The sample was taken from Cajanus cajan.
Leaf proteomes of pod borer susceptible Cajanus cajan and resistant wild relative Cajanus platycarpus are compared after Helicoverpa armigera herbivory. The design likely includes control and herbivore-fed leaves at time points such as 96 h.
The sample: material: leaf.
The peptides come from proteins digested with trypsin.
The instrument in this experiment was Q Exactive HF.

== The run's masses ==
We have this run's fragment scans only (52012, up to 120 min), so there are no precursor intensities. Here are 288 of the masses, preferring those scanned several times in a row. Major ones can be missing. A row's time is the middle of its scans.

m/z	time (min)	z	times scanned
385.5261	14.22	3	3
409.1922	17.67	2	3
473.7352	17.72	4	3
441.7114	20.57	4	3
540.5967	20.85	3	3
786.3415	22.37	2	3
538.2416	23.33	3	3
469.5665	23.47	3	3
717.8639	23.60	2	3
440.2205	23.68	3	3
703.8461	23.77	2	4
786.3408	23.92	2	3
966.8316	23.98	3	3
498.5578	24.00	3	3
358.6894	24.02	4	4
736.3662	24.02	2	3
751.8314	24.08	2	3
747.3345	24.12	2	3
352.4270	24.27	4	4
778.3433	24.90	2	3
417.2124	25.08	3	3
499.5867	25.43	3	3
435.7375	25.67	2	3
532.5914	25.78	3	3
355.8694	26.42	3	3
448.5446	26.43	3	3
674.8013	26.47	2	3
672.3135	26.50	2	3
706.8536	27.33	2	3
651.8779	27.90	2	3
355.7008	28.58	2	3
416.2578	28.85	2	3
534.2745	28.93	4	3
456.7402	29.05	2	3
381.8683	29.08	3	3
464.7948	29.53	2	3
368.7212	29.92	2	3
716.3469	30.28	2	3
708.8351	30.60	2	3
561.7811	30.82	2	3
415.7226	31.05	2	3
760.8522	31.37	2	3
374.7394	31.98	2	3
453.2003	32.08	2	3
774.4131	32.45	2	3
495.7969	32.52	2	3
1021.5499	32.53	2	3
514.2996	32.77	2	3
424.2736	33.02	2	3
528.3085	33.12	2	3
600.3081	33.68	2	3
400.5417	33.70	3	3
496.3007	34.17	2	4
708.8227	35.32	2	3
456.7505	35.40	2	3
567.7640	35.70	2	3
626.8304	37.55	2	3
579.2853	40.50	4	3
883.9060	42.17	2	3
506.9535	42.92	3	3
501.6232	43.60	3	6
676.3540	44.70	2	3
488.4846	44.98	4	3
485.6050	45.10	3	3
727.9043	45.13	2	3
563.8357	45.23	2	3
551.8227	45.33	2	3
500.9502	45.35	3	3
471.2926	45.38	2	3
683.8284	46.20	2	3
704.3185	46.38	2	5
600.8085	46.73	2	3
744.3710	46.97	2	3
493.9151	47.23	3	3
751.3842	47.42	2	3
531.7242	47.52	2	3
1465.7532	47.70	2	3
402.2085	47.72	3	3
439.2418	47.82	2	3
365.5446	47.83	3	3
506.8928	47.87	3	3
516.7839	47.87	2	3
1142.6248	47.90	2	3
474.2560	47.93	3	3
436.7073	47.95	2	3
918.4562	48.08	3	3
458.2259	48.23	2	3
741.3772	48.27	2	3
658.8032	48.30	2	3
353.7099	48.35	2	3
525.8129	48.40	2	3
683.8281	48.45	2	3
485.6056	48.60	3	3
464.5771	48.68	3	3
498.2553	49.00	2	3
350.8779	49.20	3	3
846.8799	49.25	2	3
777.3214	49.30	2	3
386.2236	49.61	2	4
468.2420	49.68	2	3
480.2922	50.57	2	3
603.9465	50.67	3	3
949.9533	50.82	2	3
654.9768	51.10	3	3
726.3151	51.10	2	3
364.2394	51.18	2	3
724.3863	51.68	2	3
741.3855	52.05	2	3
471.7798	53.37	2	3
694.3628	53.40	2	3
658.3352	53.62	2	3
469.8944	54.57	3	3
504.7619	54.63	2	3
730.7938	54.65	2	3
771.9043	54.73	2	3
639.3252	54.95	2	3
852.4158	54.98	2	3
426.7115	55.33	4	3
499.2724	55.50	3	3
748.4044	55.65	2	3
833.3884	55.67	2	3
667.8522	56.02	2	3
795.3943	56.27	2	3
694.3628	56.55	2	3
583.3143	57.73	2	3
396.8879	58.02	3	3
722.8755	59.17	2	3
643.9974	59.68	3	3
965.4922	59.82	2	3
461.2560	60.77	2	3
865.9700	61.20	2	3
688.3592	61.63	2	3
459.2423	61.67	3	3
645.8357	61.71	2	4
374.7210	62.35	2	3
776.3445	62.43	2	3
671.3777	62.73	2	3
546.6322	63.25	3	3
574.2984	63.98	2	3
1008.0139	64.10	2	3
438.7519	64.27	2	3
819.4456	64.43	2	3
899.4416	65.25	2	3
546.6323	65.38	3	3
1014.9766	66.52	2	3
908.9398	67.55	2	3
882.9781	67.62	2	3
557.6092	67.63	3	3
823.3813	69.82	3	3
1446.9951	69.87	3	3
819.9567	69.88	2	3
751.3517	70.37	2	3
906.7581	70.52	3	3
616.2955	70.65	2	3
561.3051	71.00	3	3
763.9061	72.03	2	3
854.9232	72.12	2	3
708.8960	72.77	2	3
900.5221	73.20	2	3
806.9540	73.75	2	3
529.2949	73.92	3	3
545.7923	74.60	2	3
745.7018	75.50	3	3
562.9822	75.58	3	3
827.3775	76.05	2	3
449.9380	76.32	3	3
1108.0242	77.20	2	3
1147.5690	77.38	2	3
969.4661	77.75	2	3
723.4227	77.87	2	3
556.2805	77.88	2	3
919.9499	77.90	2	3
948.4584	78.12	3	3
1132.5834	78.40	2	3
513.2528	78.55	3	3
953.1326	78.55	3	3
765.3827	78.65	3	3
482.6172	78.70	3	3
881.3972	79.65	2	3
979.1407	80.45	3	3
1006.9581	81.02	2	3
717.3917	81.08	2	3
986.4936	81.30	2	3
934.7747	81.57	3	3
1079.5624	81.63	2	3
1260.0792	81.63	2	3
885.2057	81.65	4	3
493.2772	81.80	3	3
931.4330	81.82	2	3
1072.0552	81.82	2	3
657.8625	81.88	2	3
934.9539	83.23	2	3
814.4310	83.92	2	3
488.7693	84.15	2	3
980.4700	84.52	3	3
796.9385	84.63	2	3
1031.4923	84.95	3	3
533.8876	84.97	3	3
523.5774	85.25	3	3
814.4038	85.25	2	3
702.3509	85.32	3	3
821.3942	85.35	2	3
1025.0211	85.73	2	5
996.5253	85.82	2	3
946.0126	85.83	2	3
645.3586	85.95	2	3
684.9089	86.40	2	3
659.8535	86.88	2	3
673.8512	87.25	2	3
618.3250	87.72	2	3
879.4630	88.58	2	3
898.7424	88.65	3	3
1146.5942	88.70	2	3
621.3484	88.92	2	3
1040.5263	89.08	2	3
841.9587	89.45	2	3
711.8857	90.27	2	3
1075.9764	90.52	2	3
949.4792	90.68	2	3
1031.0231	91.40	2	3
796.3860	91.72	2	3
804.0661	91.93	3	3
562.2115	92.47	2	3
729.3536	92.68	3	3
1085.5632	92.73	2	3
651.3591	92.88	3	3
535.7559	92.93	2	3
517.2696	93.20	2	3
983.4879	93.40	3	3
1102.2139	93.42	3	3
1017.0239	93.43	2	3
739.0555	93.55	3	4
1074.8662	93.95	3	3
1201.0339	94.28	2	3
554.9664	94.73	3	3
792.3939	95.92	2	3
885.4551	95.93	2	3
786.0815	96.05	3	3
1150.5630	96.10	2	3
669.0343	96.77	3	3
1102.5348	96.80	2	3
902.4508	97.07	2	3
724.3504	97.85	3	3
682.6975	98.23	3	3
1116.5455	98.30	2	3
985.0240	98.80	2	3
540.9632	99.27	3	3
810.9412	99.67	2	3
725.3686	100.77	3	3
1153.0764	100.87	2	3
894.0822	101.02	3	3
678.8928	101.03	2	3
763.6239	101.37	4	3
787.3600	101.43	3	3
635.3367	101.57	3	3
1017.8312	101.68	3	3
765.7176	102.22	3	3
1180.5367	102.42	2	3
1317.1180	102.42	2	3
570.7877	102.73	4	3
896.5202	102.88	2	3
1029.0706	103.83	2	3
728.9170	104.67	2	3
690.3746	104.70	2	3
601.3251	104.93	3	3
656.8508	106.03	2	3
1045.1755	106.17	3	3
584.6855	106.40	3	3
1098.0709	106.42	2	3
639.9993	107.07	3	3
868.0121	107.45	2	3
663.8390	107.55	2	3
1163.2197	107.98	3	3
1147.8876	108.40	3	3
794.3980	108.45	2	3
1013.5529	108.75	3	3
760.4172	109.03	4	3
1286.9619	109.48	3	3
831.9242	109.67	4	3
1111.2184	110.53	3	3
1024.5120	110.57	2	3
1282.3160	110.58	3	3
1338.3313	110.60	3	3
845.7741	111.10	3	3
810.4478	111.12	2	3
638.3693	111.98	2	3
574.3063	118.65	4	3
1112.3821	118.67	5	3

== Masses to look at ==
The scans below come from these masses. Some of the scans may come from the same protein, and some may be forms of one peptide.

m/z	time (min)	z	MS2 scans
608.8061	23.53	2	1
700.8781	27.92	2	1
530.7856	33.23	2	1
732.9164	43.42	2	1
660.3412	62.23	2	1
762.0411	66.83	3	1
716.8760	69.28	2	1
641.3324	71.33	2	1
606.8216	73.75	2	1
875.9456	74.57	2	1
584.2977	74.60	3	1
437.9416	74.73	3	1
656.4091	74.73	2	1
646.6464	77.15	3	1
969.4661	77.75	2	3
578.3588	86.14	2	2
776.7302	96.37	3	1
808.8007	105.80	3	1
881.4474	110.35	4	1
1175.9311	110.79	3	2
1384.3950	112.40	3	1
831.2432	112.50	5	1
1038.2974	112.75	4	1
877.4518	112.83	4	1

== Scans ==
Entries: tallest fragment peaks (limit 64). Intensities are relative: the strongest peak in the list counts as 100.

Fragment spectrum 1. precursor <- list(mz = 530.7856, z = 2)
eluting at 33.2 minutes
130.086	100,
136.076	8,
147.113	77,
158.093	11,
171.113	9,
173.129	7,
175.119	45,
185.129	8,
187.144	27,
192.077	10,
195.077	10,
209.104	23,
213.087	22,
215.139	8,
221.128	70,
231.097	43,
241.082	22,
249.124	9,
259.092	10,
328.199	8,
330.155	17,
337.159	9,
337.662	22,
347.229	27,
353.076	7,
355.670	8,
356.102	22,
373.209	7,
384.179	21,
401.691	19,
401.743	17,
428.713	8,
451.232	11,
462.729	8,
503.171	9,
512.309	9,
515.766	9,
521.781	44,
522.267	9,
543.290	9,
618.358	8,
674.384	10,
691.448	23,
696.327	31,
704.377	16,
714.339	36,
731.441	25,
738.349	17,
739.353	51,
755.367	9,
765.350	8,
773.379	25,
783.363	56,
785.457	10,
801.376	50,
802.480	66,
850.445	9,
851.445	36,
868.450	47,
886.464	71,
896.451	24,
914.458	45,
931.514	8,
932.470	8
Explained peaks: 130.086 is y1-NH3, 147.113 is y1, 185.129 is int(AL), 231.097 is a2, 241.082 is b2-H2O, 259.092 is b2, 347.229 is y3, 401.743 is y7²⁺, 521.781 is p-H2O²⁺, 522.267 is p-NH3²⁺, 618.358 is y5, 696.327 is b6-H2O, 714.339 is b6, 731.441 is y6, 773.379 is a7, 783.363 is b7-H2O, 785.457 is y7-NH3, 801.376 is b7, 802.480 is y7, 886.464 is a8, 896.451 is b8-H2O, 914.458 is b8, 931.514 is y8
Putative peptide: EEALRDSLK, probability 0.99
From: fructokinase (KK1_005655, A0A151U157)

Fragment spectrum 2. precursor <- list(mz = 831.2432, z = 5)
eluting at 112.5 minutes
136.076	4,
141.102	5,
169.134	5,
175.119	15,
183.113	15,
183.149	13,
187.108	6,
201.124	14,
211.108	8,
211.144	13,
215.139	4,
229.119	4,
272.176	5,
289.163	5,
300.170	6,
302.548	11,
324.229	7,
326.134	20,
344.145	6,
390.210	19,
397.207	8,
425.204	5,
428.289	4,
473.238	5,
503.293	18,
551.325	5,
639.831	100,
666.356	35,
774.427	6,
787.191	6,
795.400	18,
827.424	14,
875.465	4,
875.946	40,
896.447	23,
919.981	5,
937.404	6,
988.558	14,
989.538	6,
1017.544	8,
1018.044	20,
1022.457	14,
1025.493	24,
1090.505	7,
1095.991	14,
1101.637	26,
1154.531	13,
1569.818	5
Explained peaks: 136.076 is immonium Y, 175.119 is y1, 201.124 is a2, 211.108 is b2-H2O, 229.119 is b2, 289.163 is y2, 324.229 is int(ILP), 326.134 is b3-H2O, 344.145 is b3, 390.210 is y3, 425.204 is b4-H2O, 503.293 is y4, 666.356 is y5, 795.400 is y6, 896.447 is y7, 1025.493 is y8, 1154.531 is y9
Putative peptide: EVDVPVVGGHAGVTILPLLSQVKPPSSFTAEETEYLTNR at M+2, probability 0.90
From: malate dehydrogenase (KK1_000699, A0A151SIF2)

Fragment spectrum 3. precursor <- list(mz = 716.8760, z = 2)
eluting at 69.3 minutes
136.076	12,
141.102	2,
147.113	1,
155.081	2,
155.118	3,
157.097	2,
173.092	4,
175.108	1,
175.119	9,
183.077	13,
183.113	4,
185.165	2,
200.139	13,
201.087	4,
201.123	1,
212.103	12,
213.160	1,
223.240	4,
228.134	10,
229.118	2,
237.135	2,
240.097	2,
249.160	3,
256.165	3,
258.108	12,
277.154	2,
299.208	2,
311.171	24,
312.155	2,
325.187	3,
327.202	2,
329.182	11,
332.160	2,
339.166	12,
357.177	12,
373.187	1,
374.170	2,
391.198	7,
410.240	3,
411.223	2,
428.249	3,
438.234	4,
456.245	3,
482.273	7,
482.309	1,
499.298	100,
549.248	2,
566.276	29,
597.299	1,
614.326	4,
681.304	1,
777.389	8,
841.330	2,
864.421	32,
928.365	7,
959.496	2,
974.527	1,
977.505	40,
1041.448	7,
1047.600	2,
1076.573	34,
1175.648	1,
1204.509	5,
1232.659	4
Explained peaks: 136.076 is immonium Y, 157.097 is int(GV), 173.092 is a2, 175.119 is y1, 183.077 is b2-H2O, 183.113 is int(LS-H2O), 185.165 is int(VL-CO), 200.139 is int(NL-CO), 201.087 is b2, 201.123 is int(LS), 212.103 is int(PN), 213.160 is int(VL), 228.134 is int(NL), 240.097 is b3-H2O, 256.165 is int(GVV), 258.108 is b3, 325.187 is int(PNL), 327.202 is int(AGVV), 329.182 is a4, 339.166 is b4-H2O, 357.177 is b4, 428.249 is a5, 438.234 is b5-H2O, 456.245 is b5, 482.273 is y4-NH3, 499.298 is y4, 597.299 is y5-NH3, 614.326 is y5, 777.389 is y6, 864.421 is y7, 959.496 is y8-H2O, 977.505 is y8, 1076.573 is y9, 1175.648 is y10, 1232.659 is y11
Putative peptide: EAGVVLSYDPNLR, probability 0.99
From: fructokinase (KK1_005655, A0A151U157)

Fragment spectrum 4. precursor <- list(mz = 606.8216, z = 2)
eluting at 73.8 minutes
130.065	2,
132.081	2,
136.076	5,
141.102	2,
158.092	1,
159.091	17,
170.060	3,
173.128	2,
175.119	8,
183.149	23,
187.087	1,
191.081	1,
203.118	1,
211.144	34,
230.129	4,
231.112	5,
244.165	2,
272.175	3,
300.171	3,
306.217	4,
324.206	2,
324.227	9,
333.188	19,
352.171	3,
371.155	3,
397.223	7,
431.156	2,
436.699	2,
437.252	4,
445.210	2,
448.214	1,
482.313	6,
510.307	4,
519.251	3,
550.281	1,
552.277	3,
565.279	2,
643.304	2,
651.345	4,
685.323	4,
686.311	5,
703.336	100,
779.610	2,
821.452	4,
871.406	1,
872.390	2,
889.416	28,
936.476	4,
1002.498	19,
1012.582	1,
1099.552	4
Explained peaks: 158.092 is y1-NH3, 159.091 is immonium W, 175.119 is y1, 183.149 is a2, 211.144 is b2, 272.175 is int(LW-CO), 300.171 is int(LW), 306.217 is b3-H2O, 324.227 is b3, 333.188 is y3, 352.171 is y7²⁺, 371.155 is int(PSAD), 397.223 is int(PLW), 436.699 is y8-NH3²⁺, 445.210 is y8²⁺, 448.214 is y4, 482.313 is a4, 510.307 is b4, 519.251 is y5, 550.281 is y10²⁺, 685.323 is y7-H2O, 686.311 is y7-NH3, 703.336 is y7, 871.406 is y8-H2O, 872.390 is y8-NH3, 889.416 is y8, 1002.498 is y9, 1099.552 is y10
Putative peptide: LPLWPSADSAR, probability 0.99
From: fructokinase (KK1_005655, A0A151U157)

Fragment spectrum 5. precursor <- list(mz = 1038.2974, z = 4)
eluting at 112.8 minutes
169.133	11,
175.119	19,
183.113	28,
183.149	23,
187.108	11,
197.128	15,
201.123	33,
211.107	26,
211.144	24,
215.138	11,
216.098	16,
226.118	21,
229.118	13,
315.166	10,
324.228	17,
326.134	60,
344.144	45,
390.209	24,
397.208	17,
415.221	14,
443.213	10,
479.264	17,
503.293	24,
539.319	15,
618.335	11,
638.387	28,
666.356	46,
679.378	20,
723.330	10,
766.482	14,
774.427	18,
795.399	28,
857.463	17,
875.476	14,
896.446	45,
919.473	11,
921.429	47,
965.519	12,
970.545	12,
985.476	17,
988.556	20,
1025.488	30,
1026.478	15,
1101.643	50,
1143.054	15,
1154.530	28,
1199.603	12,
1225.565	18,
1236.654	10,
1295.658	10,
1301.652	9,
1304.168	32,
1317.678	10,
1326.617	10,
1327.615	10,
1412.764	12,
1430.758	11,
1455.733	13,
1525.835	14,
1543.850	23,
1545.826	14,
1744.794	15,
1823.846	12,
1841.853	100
Explained peaks: 169.133 is int(VP-CO), 175.119 is y1, 183.149 is int(LP-CO), 197.128 is int(VP), 201.123 is a2, 211.107 is b2-H2O, 211.144 is int(LP), 215.138 is int(TI), 216.098 is int(SQ), 229.118 is b2, 315.166 is int(SQV), 324.228 is int(ILP), 326.134 is b3-H2O, 344.144 is b3, 390.209 is y3, 415.221 is a4, 443.213 is b4, 503.293 is y4, 539.319 is int(PLLSQ), 638.387 is int(PLLSQV), 666.356 is y5, 795.399 is y6, 896.446 is y7, 921.429 is y16²⁺, 985.476 is y17²⁺, 1025.488 is y8, 1154.530 is y9, 1225.565 is y10, 1236.654 is y35³⁺, 1295.658 is y23-NH3²⁺, 1304.168 is y23²⁺, 1317.678 is b14, 1326.617 is y11, 1327.615 is y11 isotope, 1430.758 is b15, 1525.835 is b16-H2O, 1543.850 is b16, 1545.826 is y28²⁺, 1744.794 is y15, 1823.846 is y16-H2O, 1841.853 is y16
Putative peptide: EVDVPVVGGHAGVTILPLLSQVKPPSSFTAEETEYLTNR, probability 0.99
From: malate dehydrogenase (KK1_000699, A0A151SIF2)

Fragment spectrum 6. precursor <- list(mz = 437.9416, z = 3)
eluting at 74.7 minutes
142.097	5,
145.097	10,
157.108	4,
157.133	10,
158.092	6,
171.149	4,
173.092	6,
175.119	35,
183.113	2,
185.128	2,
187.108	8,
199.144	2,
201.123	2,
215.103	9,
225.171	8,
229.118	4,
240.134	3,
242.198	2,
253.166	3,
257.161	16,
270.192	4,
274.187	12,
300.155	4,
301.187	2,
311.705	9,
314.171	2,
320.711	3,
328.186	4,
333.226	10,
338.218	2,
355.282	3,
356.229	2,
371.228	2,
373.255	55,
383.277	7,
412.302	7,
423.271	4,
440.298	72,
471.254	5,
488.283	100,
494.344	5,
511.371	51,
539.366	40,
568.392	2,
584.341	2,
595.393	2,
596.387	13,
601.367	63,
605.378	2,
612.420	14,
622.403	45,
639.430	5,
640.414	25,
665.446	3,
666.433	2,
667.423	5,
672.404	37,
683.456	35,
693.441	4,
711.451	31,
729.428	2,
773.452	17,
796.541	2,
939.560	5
Explained peaks: 145.097 is int(TA-CO), 157.108 is y1-H2O, 157.133 is int(AL-CO), 158.092 is y1-NH3, 171.149 is int(VV-CO), 173.092 is int(TA), 175.119 is y1, 183.113 is int(VT-H2O), 185.128 is int(AL), 187.108 is int(DV-CO), 199.144 is int(VV), 201.123 is int(VT), 215.103 is int(DV), 229.118 is int(LD), 242.198 is a2, 253.166 is b2-NH3, 257.161 is y2-NH3, 270.192 is b2, 274.187 is y2, 300.155 is int(ALD), 301.187 is y5²⁺, 311.705 is b6-H2O²⁺, 314.171 is int(DVV), 320.711 is b6²⁺, 328.186 is int(LDV), 355.282 is a3, 356.229 is b7²⁺, 371.228 is int(LGVT), 373.255 is y3, 383.277 is b3, 412.302 is a4, 423.271 is b4-NH3, 440.298 is b4, 471.254 is y4-NH3, 488.283 is y4, 511.371 is a5, 539.366 is b5, 584.341 is y5-NH3, 601.367 is y5, 612.420 is a6, 622.403 is b6-H2O, 640.414 is b6, 672.404 is y6, 683.456 is a7, 693.441 is b7-H2O, 711.451 is b7, 773.452 is y7, 939.560 is b9
Putative peptide: RLLGVTALDVVR, probability 0.99
From: malate dehydrogenase (KK1_000699, A0A151SIF2)

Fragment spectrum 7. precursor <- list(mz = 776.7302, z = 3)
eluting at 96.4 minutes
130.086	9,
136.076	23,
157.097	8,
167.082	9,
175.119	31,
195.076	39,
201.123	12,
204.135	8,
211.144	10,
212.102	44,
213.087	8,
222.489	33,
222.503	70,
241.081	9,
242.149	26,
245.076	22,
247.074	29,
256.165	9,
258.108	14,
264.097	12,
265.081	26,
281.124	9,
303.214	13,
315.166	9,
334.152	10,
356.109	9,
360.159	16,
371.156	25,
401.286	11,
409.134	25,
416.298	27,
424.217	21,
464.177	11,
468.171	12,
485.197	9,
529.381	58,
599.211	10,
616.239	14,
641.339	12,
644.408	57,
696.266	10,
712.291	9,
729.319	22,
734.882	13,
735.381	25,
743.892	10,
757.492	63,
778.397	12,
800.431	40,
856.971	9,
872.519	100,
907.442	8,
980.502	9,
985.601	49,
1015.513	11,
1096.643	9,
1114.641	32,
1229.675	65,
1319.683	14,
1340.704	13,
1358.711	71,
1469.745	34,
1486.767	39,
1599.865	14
Explained peaks: 130.086 is y1-NH3, 195.076 is b2-NH3, 212.102 is b2, 242.149 is int(LQ), 245.076 is int(ED), 247.074 is int(DM), 258.108 is int(QE), 281.124 is b3-H2O, 303.214 is y2, 360.159 is int(DML), 371.156 is int(PSAD), 416.298 is y3, 468.171 is b5-NH3, 485.197 is b5, 529.381 is y4, 599.211 is b6-NH3, 616.239 is b6, 644.408 is y5, 712.291 is b7-NH3, 729.319 is b7, 734.882 is y12-H2O²⁺, 735.381 is y12-NH3²⁺, 743.892 is y12²⁺, 757.492 is y6, 800.431 is y13²⁺, 856.971 is y14²⁺, 872.519 is y7, 985.601 is y8, 1015.513 is y17²⁺, 1096.643 is y9-H2O, 1114.641 is y9, 1229.675 is y10, 1340.704 is y11-H2O, 1358.711 is y11, 1469.745 is y12-NH3, 1486.767 is y12, 1599.865 is y13
Putative peptide: NPSADMLLQEDELDLDLIRK, probability 0.99
From: fructokinase (KK1_005655, A0A151U157)

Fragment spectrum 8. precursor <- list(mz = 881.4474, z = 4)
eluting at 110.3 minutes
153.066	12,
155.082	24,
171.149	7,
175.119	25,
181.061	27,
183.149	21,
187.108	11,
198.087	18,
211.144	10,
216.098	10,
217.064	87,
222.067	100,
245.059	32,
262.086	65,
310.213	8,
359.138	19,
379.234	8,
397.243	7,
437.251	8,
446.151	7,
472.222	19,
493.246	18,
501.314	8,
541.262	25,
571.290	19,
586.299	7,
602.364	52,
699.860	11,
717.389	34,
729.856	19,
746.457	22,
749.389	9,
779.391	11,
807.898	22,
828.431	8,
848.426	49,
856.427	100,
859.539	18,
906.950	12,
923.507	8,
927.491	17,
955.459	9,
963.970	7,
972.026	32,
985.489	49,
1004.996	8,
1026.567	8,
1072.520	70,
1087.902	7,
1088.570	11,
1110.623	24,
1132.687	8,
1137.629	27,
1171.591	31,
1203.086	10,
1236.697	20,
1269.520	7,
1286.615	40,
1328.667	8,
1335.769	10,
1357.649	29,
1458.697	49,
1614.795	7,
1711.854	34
Explained peaks: 155.082 is int(PG), 175.119 is y1, 183.149 is int(PL-CO), 187.108 is int(VS), 198.087 is b2-CH4SO, 211.144 is int(PL), 216.098 is int(NT), 245.059 is b2-NH3, 262.086 is b2, 310.213 is int(PLV), 359.138 is b3, 397.243 is int(PLVS), 437.251 is int(SVLH), 472.222 is b4, 493.246 is y9²⁺, 501.314 is y5, 541.262 is int(PGVTAD), 571.290 is b5, 586.299 is y11²⁺, 602.364 is y6, 699.860 is b12²⁺, 717.389 is y7, 729.856 is y14²⁺, 749.389 is b13²⁺, 779.391 is y15²⁺, 807.898 is y16²⁺, 848.426 is y8, 856.427 is y17²⁺, 906.950 is y18²⁺, 955.459 is y19-NH3²⁺, 963.970 is y19²⁺, 985.489 is y9, 1004.996 is y20-NH3²⁺, 1072.520 is y10, 1087.902 is y31³⁺, 1171.591 is y11, 1286.615 is y12, 1357.649 is y13, 1458.697 is y14, 1614.795 is y16, 1711.854 is y17
Putative peptide: M[Oxidation]NPLVSVLHLYDVVNTPGVTADVSHMDTGAVVR, probability 0.99
From: malate dehydrogenase (KK1_000699, A0A151SIF2)

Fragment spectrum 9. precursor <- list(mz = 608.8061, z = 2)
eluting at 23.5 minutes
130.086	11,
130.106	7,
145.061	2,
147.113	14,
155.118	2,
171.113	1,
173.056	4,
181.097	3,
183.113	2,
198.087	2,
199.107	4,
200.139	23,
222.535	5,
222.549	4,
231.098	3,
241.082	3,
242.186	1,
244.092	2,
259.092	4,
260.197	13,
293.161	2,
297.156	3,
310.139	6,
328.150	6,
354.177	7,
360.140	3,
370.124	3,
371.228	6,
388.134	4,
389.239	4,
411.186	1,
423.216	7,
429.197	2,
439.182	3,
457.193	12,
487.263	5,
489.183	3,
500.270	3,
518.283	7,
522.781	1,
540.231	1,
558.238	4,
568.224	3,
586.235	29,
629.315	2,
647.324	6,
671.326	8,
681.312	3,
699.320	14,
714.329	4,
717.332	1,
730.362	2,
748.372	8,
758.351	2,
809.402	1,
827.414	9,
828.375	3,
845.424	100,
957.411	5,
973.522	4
Explained peaks: 130.086 is y1-NH3, 145.061 is a2, 147.113 is y1, 171.113 is int(PT-CO), 173.056 is b2, 181.097 is int(PT-H2O), 199.107 is int(PT), 200.139 is int(AK), 231.098 is int(TE), 241.082 is int(EE-H2O), 242.186 is y2-H2O, 244.092 is b3, 259.092 is int(EE), 260.197 is y2, 310.139 is int(PTE-H2O), 328.150 is int(PTE), 354.177 is b4-H2O, 360.140 is int(TEE), 370.124 is int(EEE-H2O), 371.228 is y3-H2O, 388.134 is int(EEE), 389.239 is y3, 423.216 is y7²⁺, 457.193 is int(PTEE), 487.263 is y8²⁺, 489.183 is int(TEEE), 500.270 is y4-H2O, 518.283 is y4, 522.781 is y9²⁺, 586.235 is int(PTEEE), 629.315 is y5-H2O, 647.324 is y5, 699.320 is int(PTEEEL), 730.362 is y6-H2O, 748.372 is y6, 827.414 is y7-H2O, 828.375 is b8, 845.424 is y7, 957.411 is b9, 973.522 is y8
Putative peptide: GDAKPTEEELK, probability 0.75 / none of these, probability 0.25

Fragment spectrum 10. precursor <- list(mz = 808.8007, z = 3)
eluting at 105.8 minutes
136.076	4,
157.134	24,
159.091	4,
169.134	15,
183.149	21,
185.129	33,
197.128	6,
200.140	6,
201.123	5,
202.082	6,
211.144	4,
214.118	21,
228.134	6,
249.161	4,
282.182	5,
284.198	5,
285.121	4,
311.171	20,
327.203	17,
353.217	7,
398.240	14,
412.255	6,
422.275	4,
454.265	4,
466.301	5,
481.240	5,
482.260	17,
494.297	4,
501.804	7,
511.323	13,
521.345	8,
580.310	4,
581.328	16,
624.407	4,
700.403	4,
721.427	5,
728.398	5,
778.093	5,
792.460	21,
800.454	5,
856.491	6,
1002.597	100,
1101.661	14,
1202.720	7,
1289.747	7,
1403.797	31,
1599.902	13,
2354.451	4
Explained peaks: 157.134 is a2, 169.134 is int(PV-CO), 183.149 is int(PI-CO), 185.129 is b2, 197.128 is int(PV), 200.140 is int(NL-CO), 201.123 is int(IS), 202.082 is int(SN), 211.144 is int(PI), 214.118 is int(VN), 228.134 is int(NL), 282.182 is int(PIA), 284.198 is b3, 311.171 is int(NPV), 327.203 is int(IVN), 353.217 is int(PIAA), 398.240 is b4, 422.275 is y3, 482.260 is int(PIAAE), 494.297 is b5-NH3, 501.804 is y9²⁺, 511.323 is b5, 521.345 is y4, 581.328 is int(PIAAEV), 624.407 is b6, 721.427 is y6, 792.460 is y7, 800.454 is y15²⁺, 1002.597 is y9, 1101.661 is y10, 1202.720 is y11, 1289.747 is y12, 1403.797 is y13, 1599.902 is y15
Putative peptide: AIVNLISNPVNSTVPIAAEVFKK, probability 0.99
From: malate dehydrogenase (KK1_000699, A0A151SIF2)

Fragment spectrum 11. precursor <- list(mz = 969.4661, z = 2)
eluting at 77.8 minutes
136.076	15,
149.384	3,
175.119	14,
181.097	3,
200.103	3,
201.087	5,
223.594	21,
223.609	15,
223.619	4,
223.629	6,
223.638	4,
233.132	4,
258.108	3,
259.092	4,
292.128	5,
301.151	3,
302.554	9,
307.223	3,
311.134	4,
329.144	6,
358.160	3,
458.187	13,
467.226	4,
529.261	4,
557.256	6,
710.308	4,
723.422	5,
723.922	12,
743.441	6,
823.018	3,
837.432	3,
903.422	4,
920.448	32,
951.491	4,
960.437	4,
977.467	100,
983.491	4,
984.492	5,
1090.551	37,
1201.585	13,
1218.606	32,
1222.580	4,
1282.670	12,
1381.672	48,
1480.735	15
Explained peaks: 136.076 is immonium Y, 175.119 is y1, 200.103 is b3, 201.087 is int(AE), 258.108 is int(GAE), 259.092 is int(EE), 292.128 is int(YQ), 301.151 is a4, 311.134 is b4-H2O, 329.144 is b4, 358.160 is int(EEV), 458.187 is b5, 467.226 is y3, 529.261 is a6, 557.256 is b6, 710.308 is y5, 903.422 is y7-NH3, 920.448 is y7, 960.437 is y8-NH3, 977.467 is y8, 1090.551 is y9, 1201.585 is y10-NH3, 1218.606 is y10, 1381.672 is y11, 1480.735 is y12
Putative peptide: AGAEEVYQLGPLNEYER, probability 0.99
From: malate dehydrogenase (KK1_000699, A0A151SIF2)

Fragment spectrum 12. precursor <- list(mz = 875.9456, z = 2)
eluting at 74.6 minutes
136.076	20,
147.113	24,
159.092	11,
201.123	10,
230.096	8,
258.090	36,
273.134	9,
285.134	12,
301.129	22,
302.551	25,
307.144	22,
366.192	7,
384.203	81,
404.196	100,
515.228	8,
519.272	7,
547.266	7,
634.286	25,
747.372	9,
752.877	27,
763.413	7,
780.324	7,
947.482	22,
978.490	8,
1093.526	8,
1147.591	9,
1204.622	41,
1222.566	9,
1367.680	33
Explained peaks: 136.076 is immonium Y, 147.113 is y1, 201.123 is int(SI), 230.096 is int(PC[Carbamidomethyl]-CO), 258.090 is int(PC[Carbamidomethyl]), 273.134 is int(HY-CO), 285.134 is int(FH), 301.129 is int(HY), 307.144 is y2, 366.192 is b3-H2O, 384.203 is b3, 404.196 is y3, 515.228 is y4-H2O, 519.272 is a4, 547.266 is b4, 634.286 is y5, 747.372 is y6, 752.877 is y13²⁺, 947.482 is y8, 1204.622 is y11, 1367.680 is y12
Putative peptide: VFHYGSISLITEPC[Carbamidomethyl]K, probability 0.99
From: fructokinase (KK1_005655, A0A151U157)

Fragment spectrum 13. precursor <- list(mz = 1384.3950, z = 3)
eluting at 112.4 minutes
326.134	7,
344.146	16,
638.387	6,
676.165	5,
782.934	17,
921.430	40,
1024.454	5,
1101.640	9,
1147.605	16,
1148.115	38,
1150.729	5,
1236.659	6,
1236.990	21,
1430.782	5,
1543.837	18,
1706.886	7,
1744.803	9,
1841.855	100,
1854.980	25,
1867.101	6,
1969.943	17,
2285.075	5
Explained peaks: 326.134 is b3-H2O, 344.146 is b3, 638.387 is int(PLLSQV), 921.430 is y16²⁺, 1430.782 is b15, 1543.837 is b16, 1706.886 is y32²⁺, 1744.803 is y15, 1841.855 is y16, 1867.101 is b19, 1969.943 is y17
Putative peptide: EVDVPVVGGHAGVTILPLLSQVKPPSSFTAEETEYLTNR at M+1, probability 0.60 / none of these, probability 0.40
From: malate dehydrogenase (KK1_000699, A0A151SIF2), if the peptide is right

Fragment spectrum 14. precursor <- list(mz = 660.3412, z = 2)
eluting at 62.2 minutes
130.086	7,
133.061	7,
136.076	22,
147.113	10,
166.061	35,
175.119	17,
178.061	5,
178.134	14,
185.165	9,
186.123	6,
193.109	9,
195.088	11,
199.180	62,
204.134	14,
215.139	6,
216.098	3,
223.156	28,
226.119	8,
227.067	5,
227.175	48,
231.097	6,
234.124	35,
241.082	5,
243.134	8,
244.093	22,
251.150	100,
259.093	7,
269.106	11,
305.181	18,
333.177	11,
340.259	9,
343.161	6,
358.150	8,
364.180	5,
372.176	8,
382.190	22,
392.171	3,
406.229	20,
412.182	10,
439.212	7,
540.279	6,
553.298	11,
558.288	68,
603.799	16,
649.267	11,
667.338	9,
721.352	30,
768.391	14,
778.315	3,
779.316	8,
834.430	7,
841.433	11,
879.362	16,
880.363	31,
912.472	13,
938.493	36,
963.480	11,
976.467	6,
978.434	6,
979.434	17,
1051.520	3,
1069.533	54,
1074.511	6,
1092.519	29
Explained peaks: 175.119 is y1, 199.180 is a2, 227.175 is b2, 340.259 is b3, 392.171 is y3, 649.267 is y6, 778.315 is y7, 779.316 is y7 isotope, 879.362 is y8, 880.363 is y8 isotope, 978.434 is y9, 979.434 is y9 isotope
Putative peptide: LLLVTEGAEGC[Carbamidomethyl]R at M+2, probability 0.75 / none of these, probability 0.25
From: fructokinase (KK1_005655, A0A151U157), if the peptide is right

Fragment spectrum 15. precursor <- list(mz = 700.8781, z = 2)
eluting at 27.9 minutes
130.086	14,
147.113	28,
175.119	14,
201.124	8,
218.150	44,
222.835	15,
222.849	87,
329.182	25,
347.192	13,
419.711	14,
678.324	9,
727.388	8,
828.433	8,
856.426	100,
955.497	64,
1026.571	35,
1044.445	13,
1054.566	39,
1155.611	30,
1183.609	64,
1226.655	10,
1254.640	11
Explained peaks: 130.086 is y1-NH3, 147.113 is y1, 201.124 is y2-NH3, 218.150 is y2, 329.182 is y3-H2O, 347.192 is y3, 419.711 is b8-H2O²⁺, 727.388 is b7, 828.433 is a8, 856.426 is b8, 955.497 is b9, 1026.571 is a10, 1054.566 is b10, 1155.611 is a11, 1183.609 is b11, 1226.655 is a12, 1254.640 is b12
Putative peptide: RIQNGGTEVVEAK, probability 0.99
From: malate dehydrogenase (KK1_000699, A0A151SIF2)

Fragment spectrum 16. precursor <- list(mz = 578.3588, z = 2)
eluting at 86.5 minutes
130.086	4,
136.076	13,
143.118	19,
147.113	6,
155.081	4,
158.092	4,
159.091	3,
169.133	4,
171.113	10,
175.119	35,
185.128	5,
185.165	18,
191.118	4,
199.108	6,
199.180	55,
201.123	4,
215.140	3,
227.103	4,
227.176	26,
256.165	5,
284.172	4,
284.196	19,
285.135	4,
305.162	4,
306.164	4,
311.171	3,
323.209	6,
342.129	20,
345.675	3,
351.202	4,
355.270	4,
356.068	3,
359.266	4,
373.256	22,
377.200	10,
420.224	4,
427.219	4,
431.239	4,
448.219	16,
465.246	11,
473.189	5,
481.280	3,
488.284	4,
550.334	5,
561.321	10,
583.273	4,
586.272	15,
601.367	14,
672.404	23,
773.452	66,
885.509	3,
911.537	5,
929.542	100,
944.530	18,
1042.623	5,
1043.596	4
Relative to scan 6, this peptide measures about 156.10 Da lighter. Recurring here: that scan's y1, y3, y4, y5, y6 and y7. Shifted by that mass: scan 6's b3 to 227.176 (b2 here), b4 to 284.196 (b3 here).
Explained peaks: 143.118 is int(LG-CO), 158.092 is y1-NH3, 171.113 is int(LG), 175.119 is y1, 185.128 is int(AL), 199.180 is a2, 201.123 is int(VT), 227.176 is b2, 284.196 is b3, 373.256 is y3, 488.284 is y4, 601.367 is y5, 672.404 is y6, 773.452 is y7, 911.537 is y9-H2O, 929.542 is y9, 1042.623 is y10
Putative peptide: LLGVTALDVVR, probability 0.99
From: malate dehydrogenase (KK1_000699, A0A151SIF2)

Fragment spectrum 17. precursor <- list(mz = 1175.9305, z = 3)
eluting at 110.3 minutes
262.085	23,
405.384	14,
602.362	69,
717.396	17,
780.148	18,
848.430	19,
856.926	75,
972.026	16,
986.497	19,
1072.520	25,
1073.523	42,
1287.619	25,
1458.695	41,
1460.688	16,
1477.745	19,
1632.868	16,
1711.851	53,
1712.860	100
Explained peaks: 262.085 is b2, 602.362 is y6, 717.396 is y7, 848.430 is y8, 1072.520 is y10, 1073.523 is y10 isotope, 1458.695 is y14, 1711.851 is y17, 1712.860 is y17 isotope
Putative peptide: M[Oxidation]NPLVSVLHLYDVVNTPGVTADVSHMDTGAVVR at M+3, probability 0.60 / none of these, probability 0.40
From: malate dehydrogenase (KK1_000699, A0A151SIF2), if the peptide is right

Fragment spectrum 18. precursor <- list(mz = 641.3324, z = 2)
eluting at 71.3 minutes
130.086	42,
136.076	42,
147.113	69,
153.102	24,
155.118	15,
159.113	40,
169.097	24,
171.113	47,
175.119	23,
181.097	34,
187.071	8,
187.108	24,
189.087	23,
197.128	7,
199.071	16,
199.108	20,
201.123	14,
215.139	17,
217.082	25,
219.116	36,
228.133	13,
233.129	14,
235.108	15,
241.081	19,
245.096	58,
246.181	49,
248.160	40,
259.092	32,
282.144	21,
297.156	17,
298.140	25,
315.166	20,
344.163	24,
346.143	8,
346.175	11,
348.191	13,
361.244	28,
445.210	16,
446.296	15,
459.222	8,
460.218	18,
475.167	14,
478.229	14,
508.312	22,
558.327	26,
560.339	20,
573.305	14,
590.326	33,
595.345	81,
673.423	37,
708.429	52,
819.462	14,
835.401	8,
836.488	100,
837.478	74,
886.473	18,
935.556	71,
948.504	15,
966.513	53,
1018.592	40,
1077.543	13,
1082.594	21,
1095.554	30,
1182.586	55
Explained peaks: 130.086 is y1-NH3, 147.113 is y1, 159.113 is a2, 169.097 is b2-H2O, 187.108 is b2, 248.160 is y2, 298.140 is b3-H2O, 348.191 is int(ISF), 361.244 is y3, 475.167 is int(SEEE), 508.312 is y4, 595.345 is y5, 708.429 is y6, 819.462 is y7-H2O, 837.478 is y7, 948.504 is y8-H2O, 966.513 is y8, 1077.543 is y9-H2O, 1095.554 is y9, 1182.586 is y10
Putative peptide: VSEEEISFLTK, probability 0.99
From: fructokinase (KK1_005655, A0A151U157)

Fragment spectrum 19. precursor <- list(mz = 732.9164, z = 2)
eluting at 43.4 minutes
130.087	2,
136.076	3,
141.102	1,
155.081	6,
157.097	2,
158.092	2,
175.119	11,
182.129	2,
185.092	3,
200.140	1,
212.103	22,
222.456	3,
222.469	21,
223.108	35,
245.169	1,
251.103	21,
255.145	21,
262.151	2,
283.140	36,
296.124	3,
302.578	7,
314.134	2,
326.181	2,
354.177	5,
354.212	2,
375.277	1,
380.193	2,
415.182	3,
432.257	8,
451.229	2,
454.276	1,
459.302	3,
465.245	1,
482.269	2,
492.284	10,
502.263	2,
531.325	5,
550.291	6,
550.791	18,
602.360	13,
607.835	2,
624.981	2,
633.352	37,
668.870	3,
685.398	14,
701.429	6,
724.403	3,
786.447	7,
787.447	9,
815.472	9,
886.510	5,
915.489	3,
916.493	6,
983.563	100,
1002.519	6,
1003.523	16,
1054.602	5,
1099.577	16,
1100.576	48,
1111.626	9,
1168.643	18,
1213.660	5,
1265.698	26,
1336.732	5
Explained peaks: 155.081 is int(PG), 157.097 is int(VG), 158.092 is y1-NH3, 175.119 is y1, 182.129 is b2-H2O, 200.140 is b2, 212.103 is int(PGG), 262.151 is y2, 283.140 is int(PAN), 354.177 is int(APAN), 354.212 is b4, 380.193 is int(PGGAP), 432.257 is y4, 451.229 is int(PGGAPA), 454.276 is a6, 465.245 is b6-NH3, 482.269 is b6, 492.284 is y10²⁺, 531.325 is y5, 602.360 is y6, 633.352 is y14²⁺, 668.870 is y15²⁺, 701.429 is y7, 724.403 is p-NH3²⁺, 815.472 is y8, 886.510 is y9, 916.493 is b11-H2O, 983.563 is y10, 1054.602 is y11, 1111.626 is y12, 1168.643 is y13, 1265.698 is y14, 1336.732 is y15
Putative peptide: KAPGGAPANVAVGISR, probability 0.99
From: fructokinase (KK1_005655, A0A151U157)
Looks chimeric with: SYLPSETPEGVKR/2 at m/z 731.88, with 251.103 is b2, 459.302 is y4, 685.398 is y6, 786.447 is y7, 915.489 is y8, 1002.519 is y9, 1099.577 is y10

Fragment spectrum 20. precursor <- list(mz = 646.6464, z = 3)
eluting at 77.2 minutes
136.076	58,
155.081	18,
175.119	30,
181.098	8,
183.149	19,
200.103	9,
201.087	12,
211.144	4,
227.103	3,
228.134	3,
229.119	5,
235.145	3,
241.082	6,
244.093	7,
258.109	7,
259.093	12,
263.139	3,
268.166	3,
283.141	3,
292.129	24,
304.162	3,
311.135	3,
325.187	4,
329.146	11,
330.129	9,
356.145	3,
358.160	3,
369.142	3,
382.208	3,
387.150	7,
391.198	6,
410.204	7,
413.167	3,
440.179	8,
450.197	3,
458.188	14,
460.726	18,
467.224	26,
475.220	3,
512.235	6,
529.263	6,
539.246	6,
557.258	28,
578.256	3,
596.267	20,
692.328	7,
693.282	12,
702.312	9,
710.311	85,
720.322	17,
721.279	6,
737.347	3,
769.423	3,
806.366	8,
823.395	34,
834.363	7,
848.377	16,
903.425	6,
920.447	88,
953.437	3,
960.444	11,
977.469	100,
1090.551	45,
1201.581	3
The same neutral mass as scan 11, in a different charge state. The peaks in common include scan 11's b5, b6, y1, y3, y5, y7, y8 and y9.
Explained peaks: 136.076 is immonium Y, 155.081 is int(GP), 175.119 is y1, 183.149 is int(PL-CO), 200.103 is b3, 201.087 is int(AE), 211.144 is int(PL), 228.134 is int(LN), 229.119 is int(EV), 235.145 is int(VY-CO), 241.082 is int(EE-H2O), 244.093 is int(NE), 258.109 is int(GAE), 259.093 is int(EE), 263.139 is int(VY), 268.166 is int(LGP), 292.129 is int(YQ), 304.162 is y2, 311.135 is b4-H2O, 325.187 is int(PLN), 329.146 is b4, 330.129 is int(AEE), 358.160 is int(EEV), 382.208 is int(GPLN), 387.150 is int(GAEE), 391.198 is int(VYQ), 440.179 is b5-H2O, 450.197 is y3-NH3, 458.188 is b5, 460.726 is y7²⁺, 467.224 is y3, 529.263 is a6, 539.246 is b6-H2O, 557.258 is b6, 578.256 is y4-H2O, 596.267 is y4, 692.328 is a7, 693.282 is y5-NH3, 702.312 is b7-H2O, 710.311 is y5, 720.322 is b7, 806.366 is y6-NH3, 823.395 is y6, 848.377 is b8, 903.425 is y7-NH3, 920.447 is y7, 960.444 is y8-NH3, 977.469 is y8, 1090.551 is y9, 1201.581 is y10-NH3
Putative peptide: AGAEEVYQLGPLNEYER, probability 0.99
From: malate dehydrogenase (KK1_000699, A0A151SIF2)

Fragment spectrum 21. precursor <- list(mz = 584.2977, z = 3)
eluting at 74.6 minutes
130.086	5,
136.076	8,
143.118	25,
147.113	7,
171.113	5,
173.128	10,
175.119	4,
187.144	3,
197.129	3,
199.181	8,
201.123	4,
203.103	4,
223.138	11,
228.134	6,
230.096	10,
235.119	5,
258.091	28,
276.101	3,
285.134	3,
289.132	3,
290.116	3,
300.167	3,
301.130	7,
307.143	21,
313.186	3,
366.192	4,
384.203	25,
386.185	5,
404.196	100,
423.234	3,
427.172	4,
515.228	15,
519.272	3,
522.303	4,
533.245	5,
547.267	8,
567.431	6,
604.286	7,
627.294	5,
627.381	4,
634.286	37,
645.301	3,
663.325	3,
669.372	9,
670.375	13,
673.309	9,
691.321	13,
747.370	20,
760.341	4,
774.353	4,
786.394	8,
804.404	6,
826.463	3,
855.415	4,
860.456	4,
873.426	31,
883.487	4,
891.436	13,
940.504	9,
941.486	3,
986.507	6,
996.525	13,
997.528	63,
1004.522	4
The same neutral mass as scan 12, in a different charge state and at about the same time. Shared peaks include that scan's b3, b4, y1, y2, y3, y5 and y6.
Explained peaks: 130.086 is y1-NH3, 136.076 is immonium Y, 147.113 is y1, 173.128 is int(SI-CO), 201.123 is int(SI), 230.096 is int(PC[Carbamidomethyl]-CO), 258.091 is int(PC[Carbamidomethyl]), 285.134 is int(FH), 289.132 is y2-H2O, 290.116 is y2-NH3, 301.130 is int(HY), 307.143 is y2, 366.192 is b3-H2O, 384.203 is b3, 386.185 is y3-H2O, 404.196 is y3, 515.228 is y4-H2O, 519.272 is a4, 547.267 is b4, 604.286 is b5, 634.286 is y5, 663.325 is a6, 673.309 is b6-H2O, 691.321 is b6, 747.370 is y6, 786.394 is b7-H2O, 804.404 is b7, 860.456 is y7, 873.426 is b8-H2O, 891.436 is b8, 986.507 is b9-H2O, 1004.522 is b9
Putative peptide: VFHYGSISLITEPC[Carbamidomethyl]K, probability 0.99
From: fructokinase (KK1_005655, A0A151U157)
Looks chimeric with: AVGGGGVFVFTR/2 at m/z 583.82, with 171.113 is b2, 175.119 is y1, 228.134 is b3, 423.234 is y3, 522.303 is y4, 669.372 is y5, 996.525 is y10

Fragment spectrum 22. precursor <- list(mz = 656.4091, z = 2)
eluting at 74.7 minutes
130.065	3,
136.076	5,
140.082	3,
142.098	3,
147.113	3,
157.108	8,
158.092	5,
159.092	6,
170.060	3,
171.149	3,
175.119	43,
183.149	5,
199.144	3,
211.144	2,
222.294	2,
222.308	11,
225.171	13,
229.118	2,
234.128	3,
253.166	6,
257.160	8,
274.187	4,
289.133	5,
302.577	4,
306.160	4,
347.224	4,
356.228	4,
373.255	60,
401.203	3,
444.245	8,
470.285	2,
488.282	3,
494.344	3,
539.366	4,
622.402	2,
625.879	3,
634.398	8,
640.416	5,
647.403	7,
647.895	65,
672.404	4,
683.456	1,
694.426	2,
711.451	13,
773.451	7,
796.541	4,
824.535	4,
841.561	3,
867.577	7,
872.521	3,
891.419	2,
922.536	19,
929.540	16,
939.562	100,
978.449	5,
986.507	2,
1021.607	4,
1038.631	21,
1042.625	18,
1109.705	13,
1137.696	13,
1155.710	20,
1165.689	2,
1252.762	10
The same neutral mass as scan 6, at another charge and at about the same time. The peaks in common include that scan's b7²⁺, b9, y1, y2, y3, y4, y6 and y7.
Explained peaks: 157.108 is y1-H2O, 158.092 is y1-NH3, 171.149 is int(VV-CO), 175.119 is y1, 199.144 is int(VV), 229.118 is int(LD), 253.166 is b2-NH3, 257.160 is y2-NH3, 274.187 is y2, 347.224 is b7-H2O²⁺, 356.228 is b7²⁺, 373.255 is y3, 401.203 is int(TALD), 470.285 is b9²⁺, 488.282 is y4, 539.366 is b5, 622.402 is b6-H2O, 640.416 is b6, 647.403 is p-H2O²⁺, 647.895 is p-NH3²⁺, 672.404 is y6, 683.456 is a7, 694.426 is b7-NH3, 711.451 is b7, 773.451 is y7, 796.541 is a8, 824.535 is b8, 872.521 is y8, 922.536 is b9-NH3, 929.540 is y9, 939.562 is b9, 1021.607 is b10-NH3, 1038.631 is b10, 1042.625 is y10, 1109.705 is a11, 1137.696 is b11, 1155.710 is y11
Putative peptide: RLLGVTALDVVR, probability 0.99
From: malate dehydrogenase (KK1_000699, A0A151SIF2)

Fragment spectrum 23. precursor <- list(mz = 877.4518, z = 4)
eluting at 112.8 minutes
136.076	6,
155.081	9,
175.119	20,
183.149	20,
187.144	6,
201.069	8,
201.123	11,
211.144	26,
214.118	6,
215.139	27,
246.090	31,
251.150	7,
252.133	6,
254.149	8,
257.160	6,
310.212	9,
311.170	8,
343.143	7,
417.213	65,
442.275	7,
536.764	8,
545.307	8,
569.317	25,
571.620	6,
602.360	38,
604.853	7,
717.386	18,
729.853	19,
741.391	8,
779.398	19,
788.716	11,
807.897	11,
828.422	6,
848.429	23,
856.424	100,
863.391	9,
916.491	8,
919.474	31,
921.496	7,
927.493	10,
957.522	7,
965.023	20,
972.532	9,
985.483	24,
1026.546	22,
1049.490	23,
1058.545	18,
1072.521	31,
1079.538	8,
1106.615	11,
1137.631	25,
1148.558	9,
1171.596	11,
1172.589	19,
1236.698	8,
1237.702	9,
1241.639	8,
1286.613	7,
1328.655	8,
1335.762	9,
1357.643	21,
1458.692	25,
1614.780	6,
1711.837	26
Compared with scan 8, this peptide measures about 15.98 Da lighter. Shared peaks include scan 8's y12, y13, y14, y14²⁺, y16, y16²⁺, y17 and y17²⁺.
Explained peaks: 136.076 is immonium Y, 155.081 is int(PG), 175.119 is y1, 183.149 is int(PL-CO), 201.123 is int(VT), 211.144 is int(PL), 214.118 is int(VN), 246.090 is b2, 251.150 is int(LH), 254.149 is int(PGV), 257.160 is y2-NH3, 310.212 is int(PLV), 343.143 is b3, 536.764 is y10²⁺, 602.360 is y6, 717.386 is y7, 729.853 is y14²⁺, 741.391 is b7, 807.897 is y16²⁺, 848.429 is y8, 856.424 is y17²⁺, 985.483 is y9, 1072.521 is y10, 1171.596 is y11, 1286.613 is y12, 1357.643 is y13, 1458.692 is y14, 1614.780 is y16, 1711.837 is y17
Putative peptide: MNPLVSVLHLYDVVNTPGVTADVSHMDTGAVVR, probability 0.99
From: malate dehydrogenase (KK1_000699, A0A151SIF2)

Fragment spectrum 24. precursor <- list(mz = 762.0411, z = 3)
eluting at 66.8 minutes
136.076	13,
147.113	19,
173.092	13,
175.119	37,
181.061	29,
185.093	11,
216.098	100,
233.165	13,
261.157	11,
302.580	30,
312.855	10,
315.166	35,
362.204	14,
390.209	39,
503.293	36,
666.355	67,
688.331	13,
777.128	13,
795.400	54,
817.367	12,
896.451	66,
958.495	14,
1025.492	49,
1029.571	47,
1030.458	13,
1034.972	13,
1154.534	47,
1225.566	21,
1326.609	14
Compared with scan 5, the neutral mass is about 1866.06 Da lighter. Shared peaks include scan 5's y4, y5, y6, y7, y8, y9, y10 and y11.
Explained peaks: 136.076 is immonium Y, 173.092 is int(TA), 175.119 is y1, 185.093 is int(PS), 216.098 is b2, 315.166 is b3, 390.209 is y3, 503.293 is y4, 666.355 is y5, 795.400 is y6, 896.451 is y7, 958.495 is b9, 1025.492 is y8, 1154.534 is y9, 1225.566 is y10, 1326.609 is y11
Putative peptide: SQVKPPSSFTAEETEYLTNR, probability 0.99
From: malate dehydrogenase (KK1_000699, A0A151SIF2)

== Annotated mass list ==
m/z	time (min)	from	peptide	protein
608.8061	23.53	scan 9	GDAKPTEEELK (uncertain)	-
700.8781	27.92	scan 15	RIQNGGTEVVEAK	malate dehydrogenase (A0A151SIF2)
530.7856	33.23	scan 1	EEALRDSLK	fructokinase (A0A151U157)
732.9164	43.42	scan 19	KAPGGAPANVAVGISR	fructokinase (A0A151U157)
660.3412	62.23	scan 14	LLLVTEGAEGC[Carbamidomethyl]R at M+2 (uncertain)	fructokinase (A0A151U157), if the peptide is right
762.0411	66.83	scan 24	SQVKPPSSFTAEETEYLTNR	malate dehydrogenase (A0A151SIF2)
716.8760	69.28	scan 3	EAGVVLSYDPNLR	fructokinase (A0A151U157)
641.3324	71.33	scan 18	VSEEEISFLTK	fructokinase (A0A151U157)
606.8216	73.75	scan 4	LPLWPSADSAR	fructokinase (A0A151U157)
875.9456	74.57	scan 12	VFHYGSISLITEPC[Carbamidomethyl]K	fructokinase (A0A151U157)
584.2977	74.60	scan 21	VFHYGSISLITEPC[Carbamidomethyl]K	fructokinase (A0A151U157)
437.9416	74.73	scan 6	RLLGVTALDVVR	malate dehydrogenase (A0A151SIF2)
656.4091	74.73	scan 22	RLLGVTALDVVR	malate dehydrogenase (A0A151SIF2)
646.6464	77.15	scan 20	AGAEEVYQLGPLNEYER	malate dehydrogenase (A0A151SIF2)
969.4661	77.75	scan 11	AGAEEVYQLGPLNEYER	malate dehydrogenase (A0A151SIF2)
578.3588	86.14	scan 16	LLGVTALDVVR	malate dehydrogenase (A0A151SIF2)
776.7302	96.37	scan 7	NPSADMLLQEDELDLDLIRK	fructokinase (A0A151U157)
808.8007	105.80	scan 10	AIVNLISNPVNSTVPIAAEVFKK	malate dehydrogenase (A0A151SIF2)
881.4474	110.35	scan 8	M[Oxidation]NPLVSVLHLYDVVNTPGVTADVSHMDTGAVVR	malate dehydrogenase (A0A151SIF2)
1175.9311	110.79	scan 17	M[Oxidation]NPLVSVLHLYDVVNTPGVTADVSHMDTGAVVR at M+3 (uncertain)	malate dehydrogenase (A0A151SIF2), if the peptide is right
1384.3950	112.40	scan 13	EVDVPVVGGHAGVTILPLLSQVKPPSSFTAEETEYLTNR at M+1 (uncertain)	malate dehydrogenase (A0A151SIF2), if the peptide is right
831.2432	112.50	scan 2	EVDVPVVGGHAGVTILPLLSQVKPPSSFTAEETEYLTNR at M+2	malate dehydrogenase (A0A151SIF2)
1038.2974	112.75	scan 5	EVDVPVVGGHAGVTILPLLSQVKPPSSFTAEETEYLTNR	malate dehydrogenase (A0A151SIF2)
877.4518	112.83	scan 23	MNPLVSVLHLYDVVNTPGVTADVSHMDTGAVVR	malate dehydrogenase (A0A151SIF2)

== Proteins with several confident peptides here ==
- Scans 1, 3, 4, 7, 12, 18, 19 and 21: 7 peptides of fructokinase (KK1_005655, A0A151U157). These scans cover residues 88-103, 165-184, 187-201, 213-236, 251-261 and 337-345 of its 379 residues. Scan 14 may belong here too.
- Scans 2, 5, 6, 8, 10, 11, 15, 16, 20, 22, 23 and 24: 8 peptides of malate dehydrogenase (KK1_000699, A0A151SIF2). These scans cover residues 66-98, 155-177, 185-196, 211-261 and 317-333 of its 356 residues. Scans 13 and 17 may belong here too.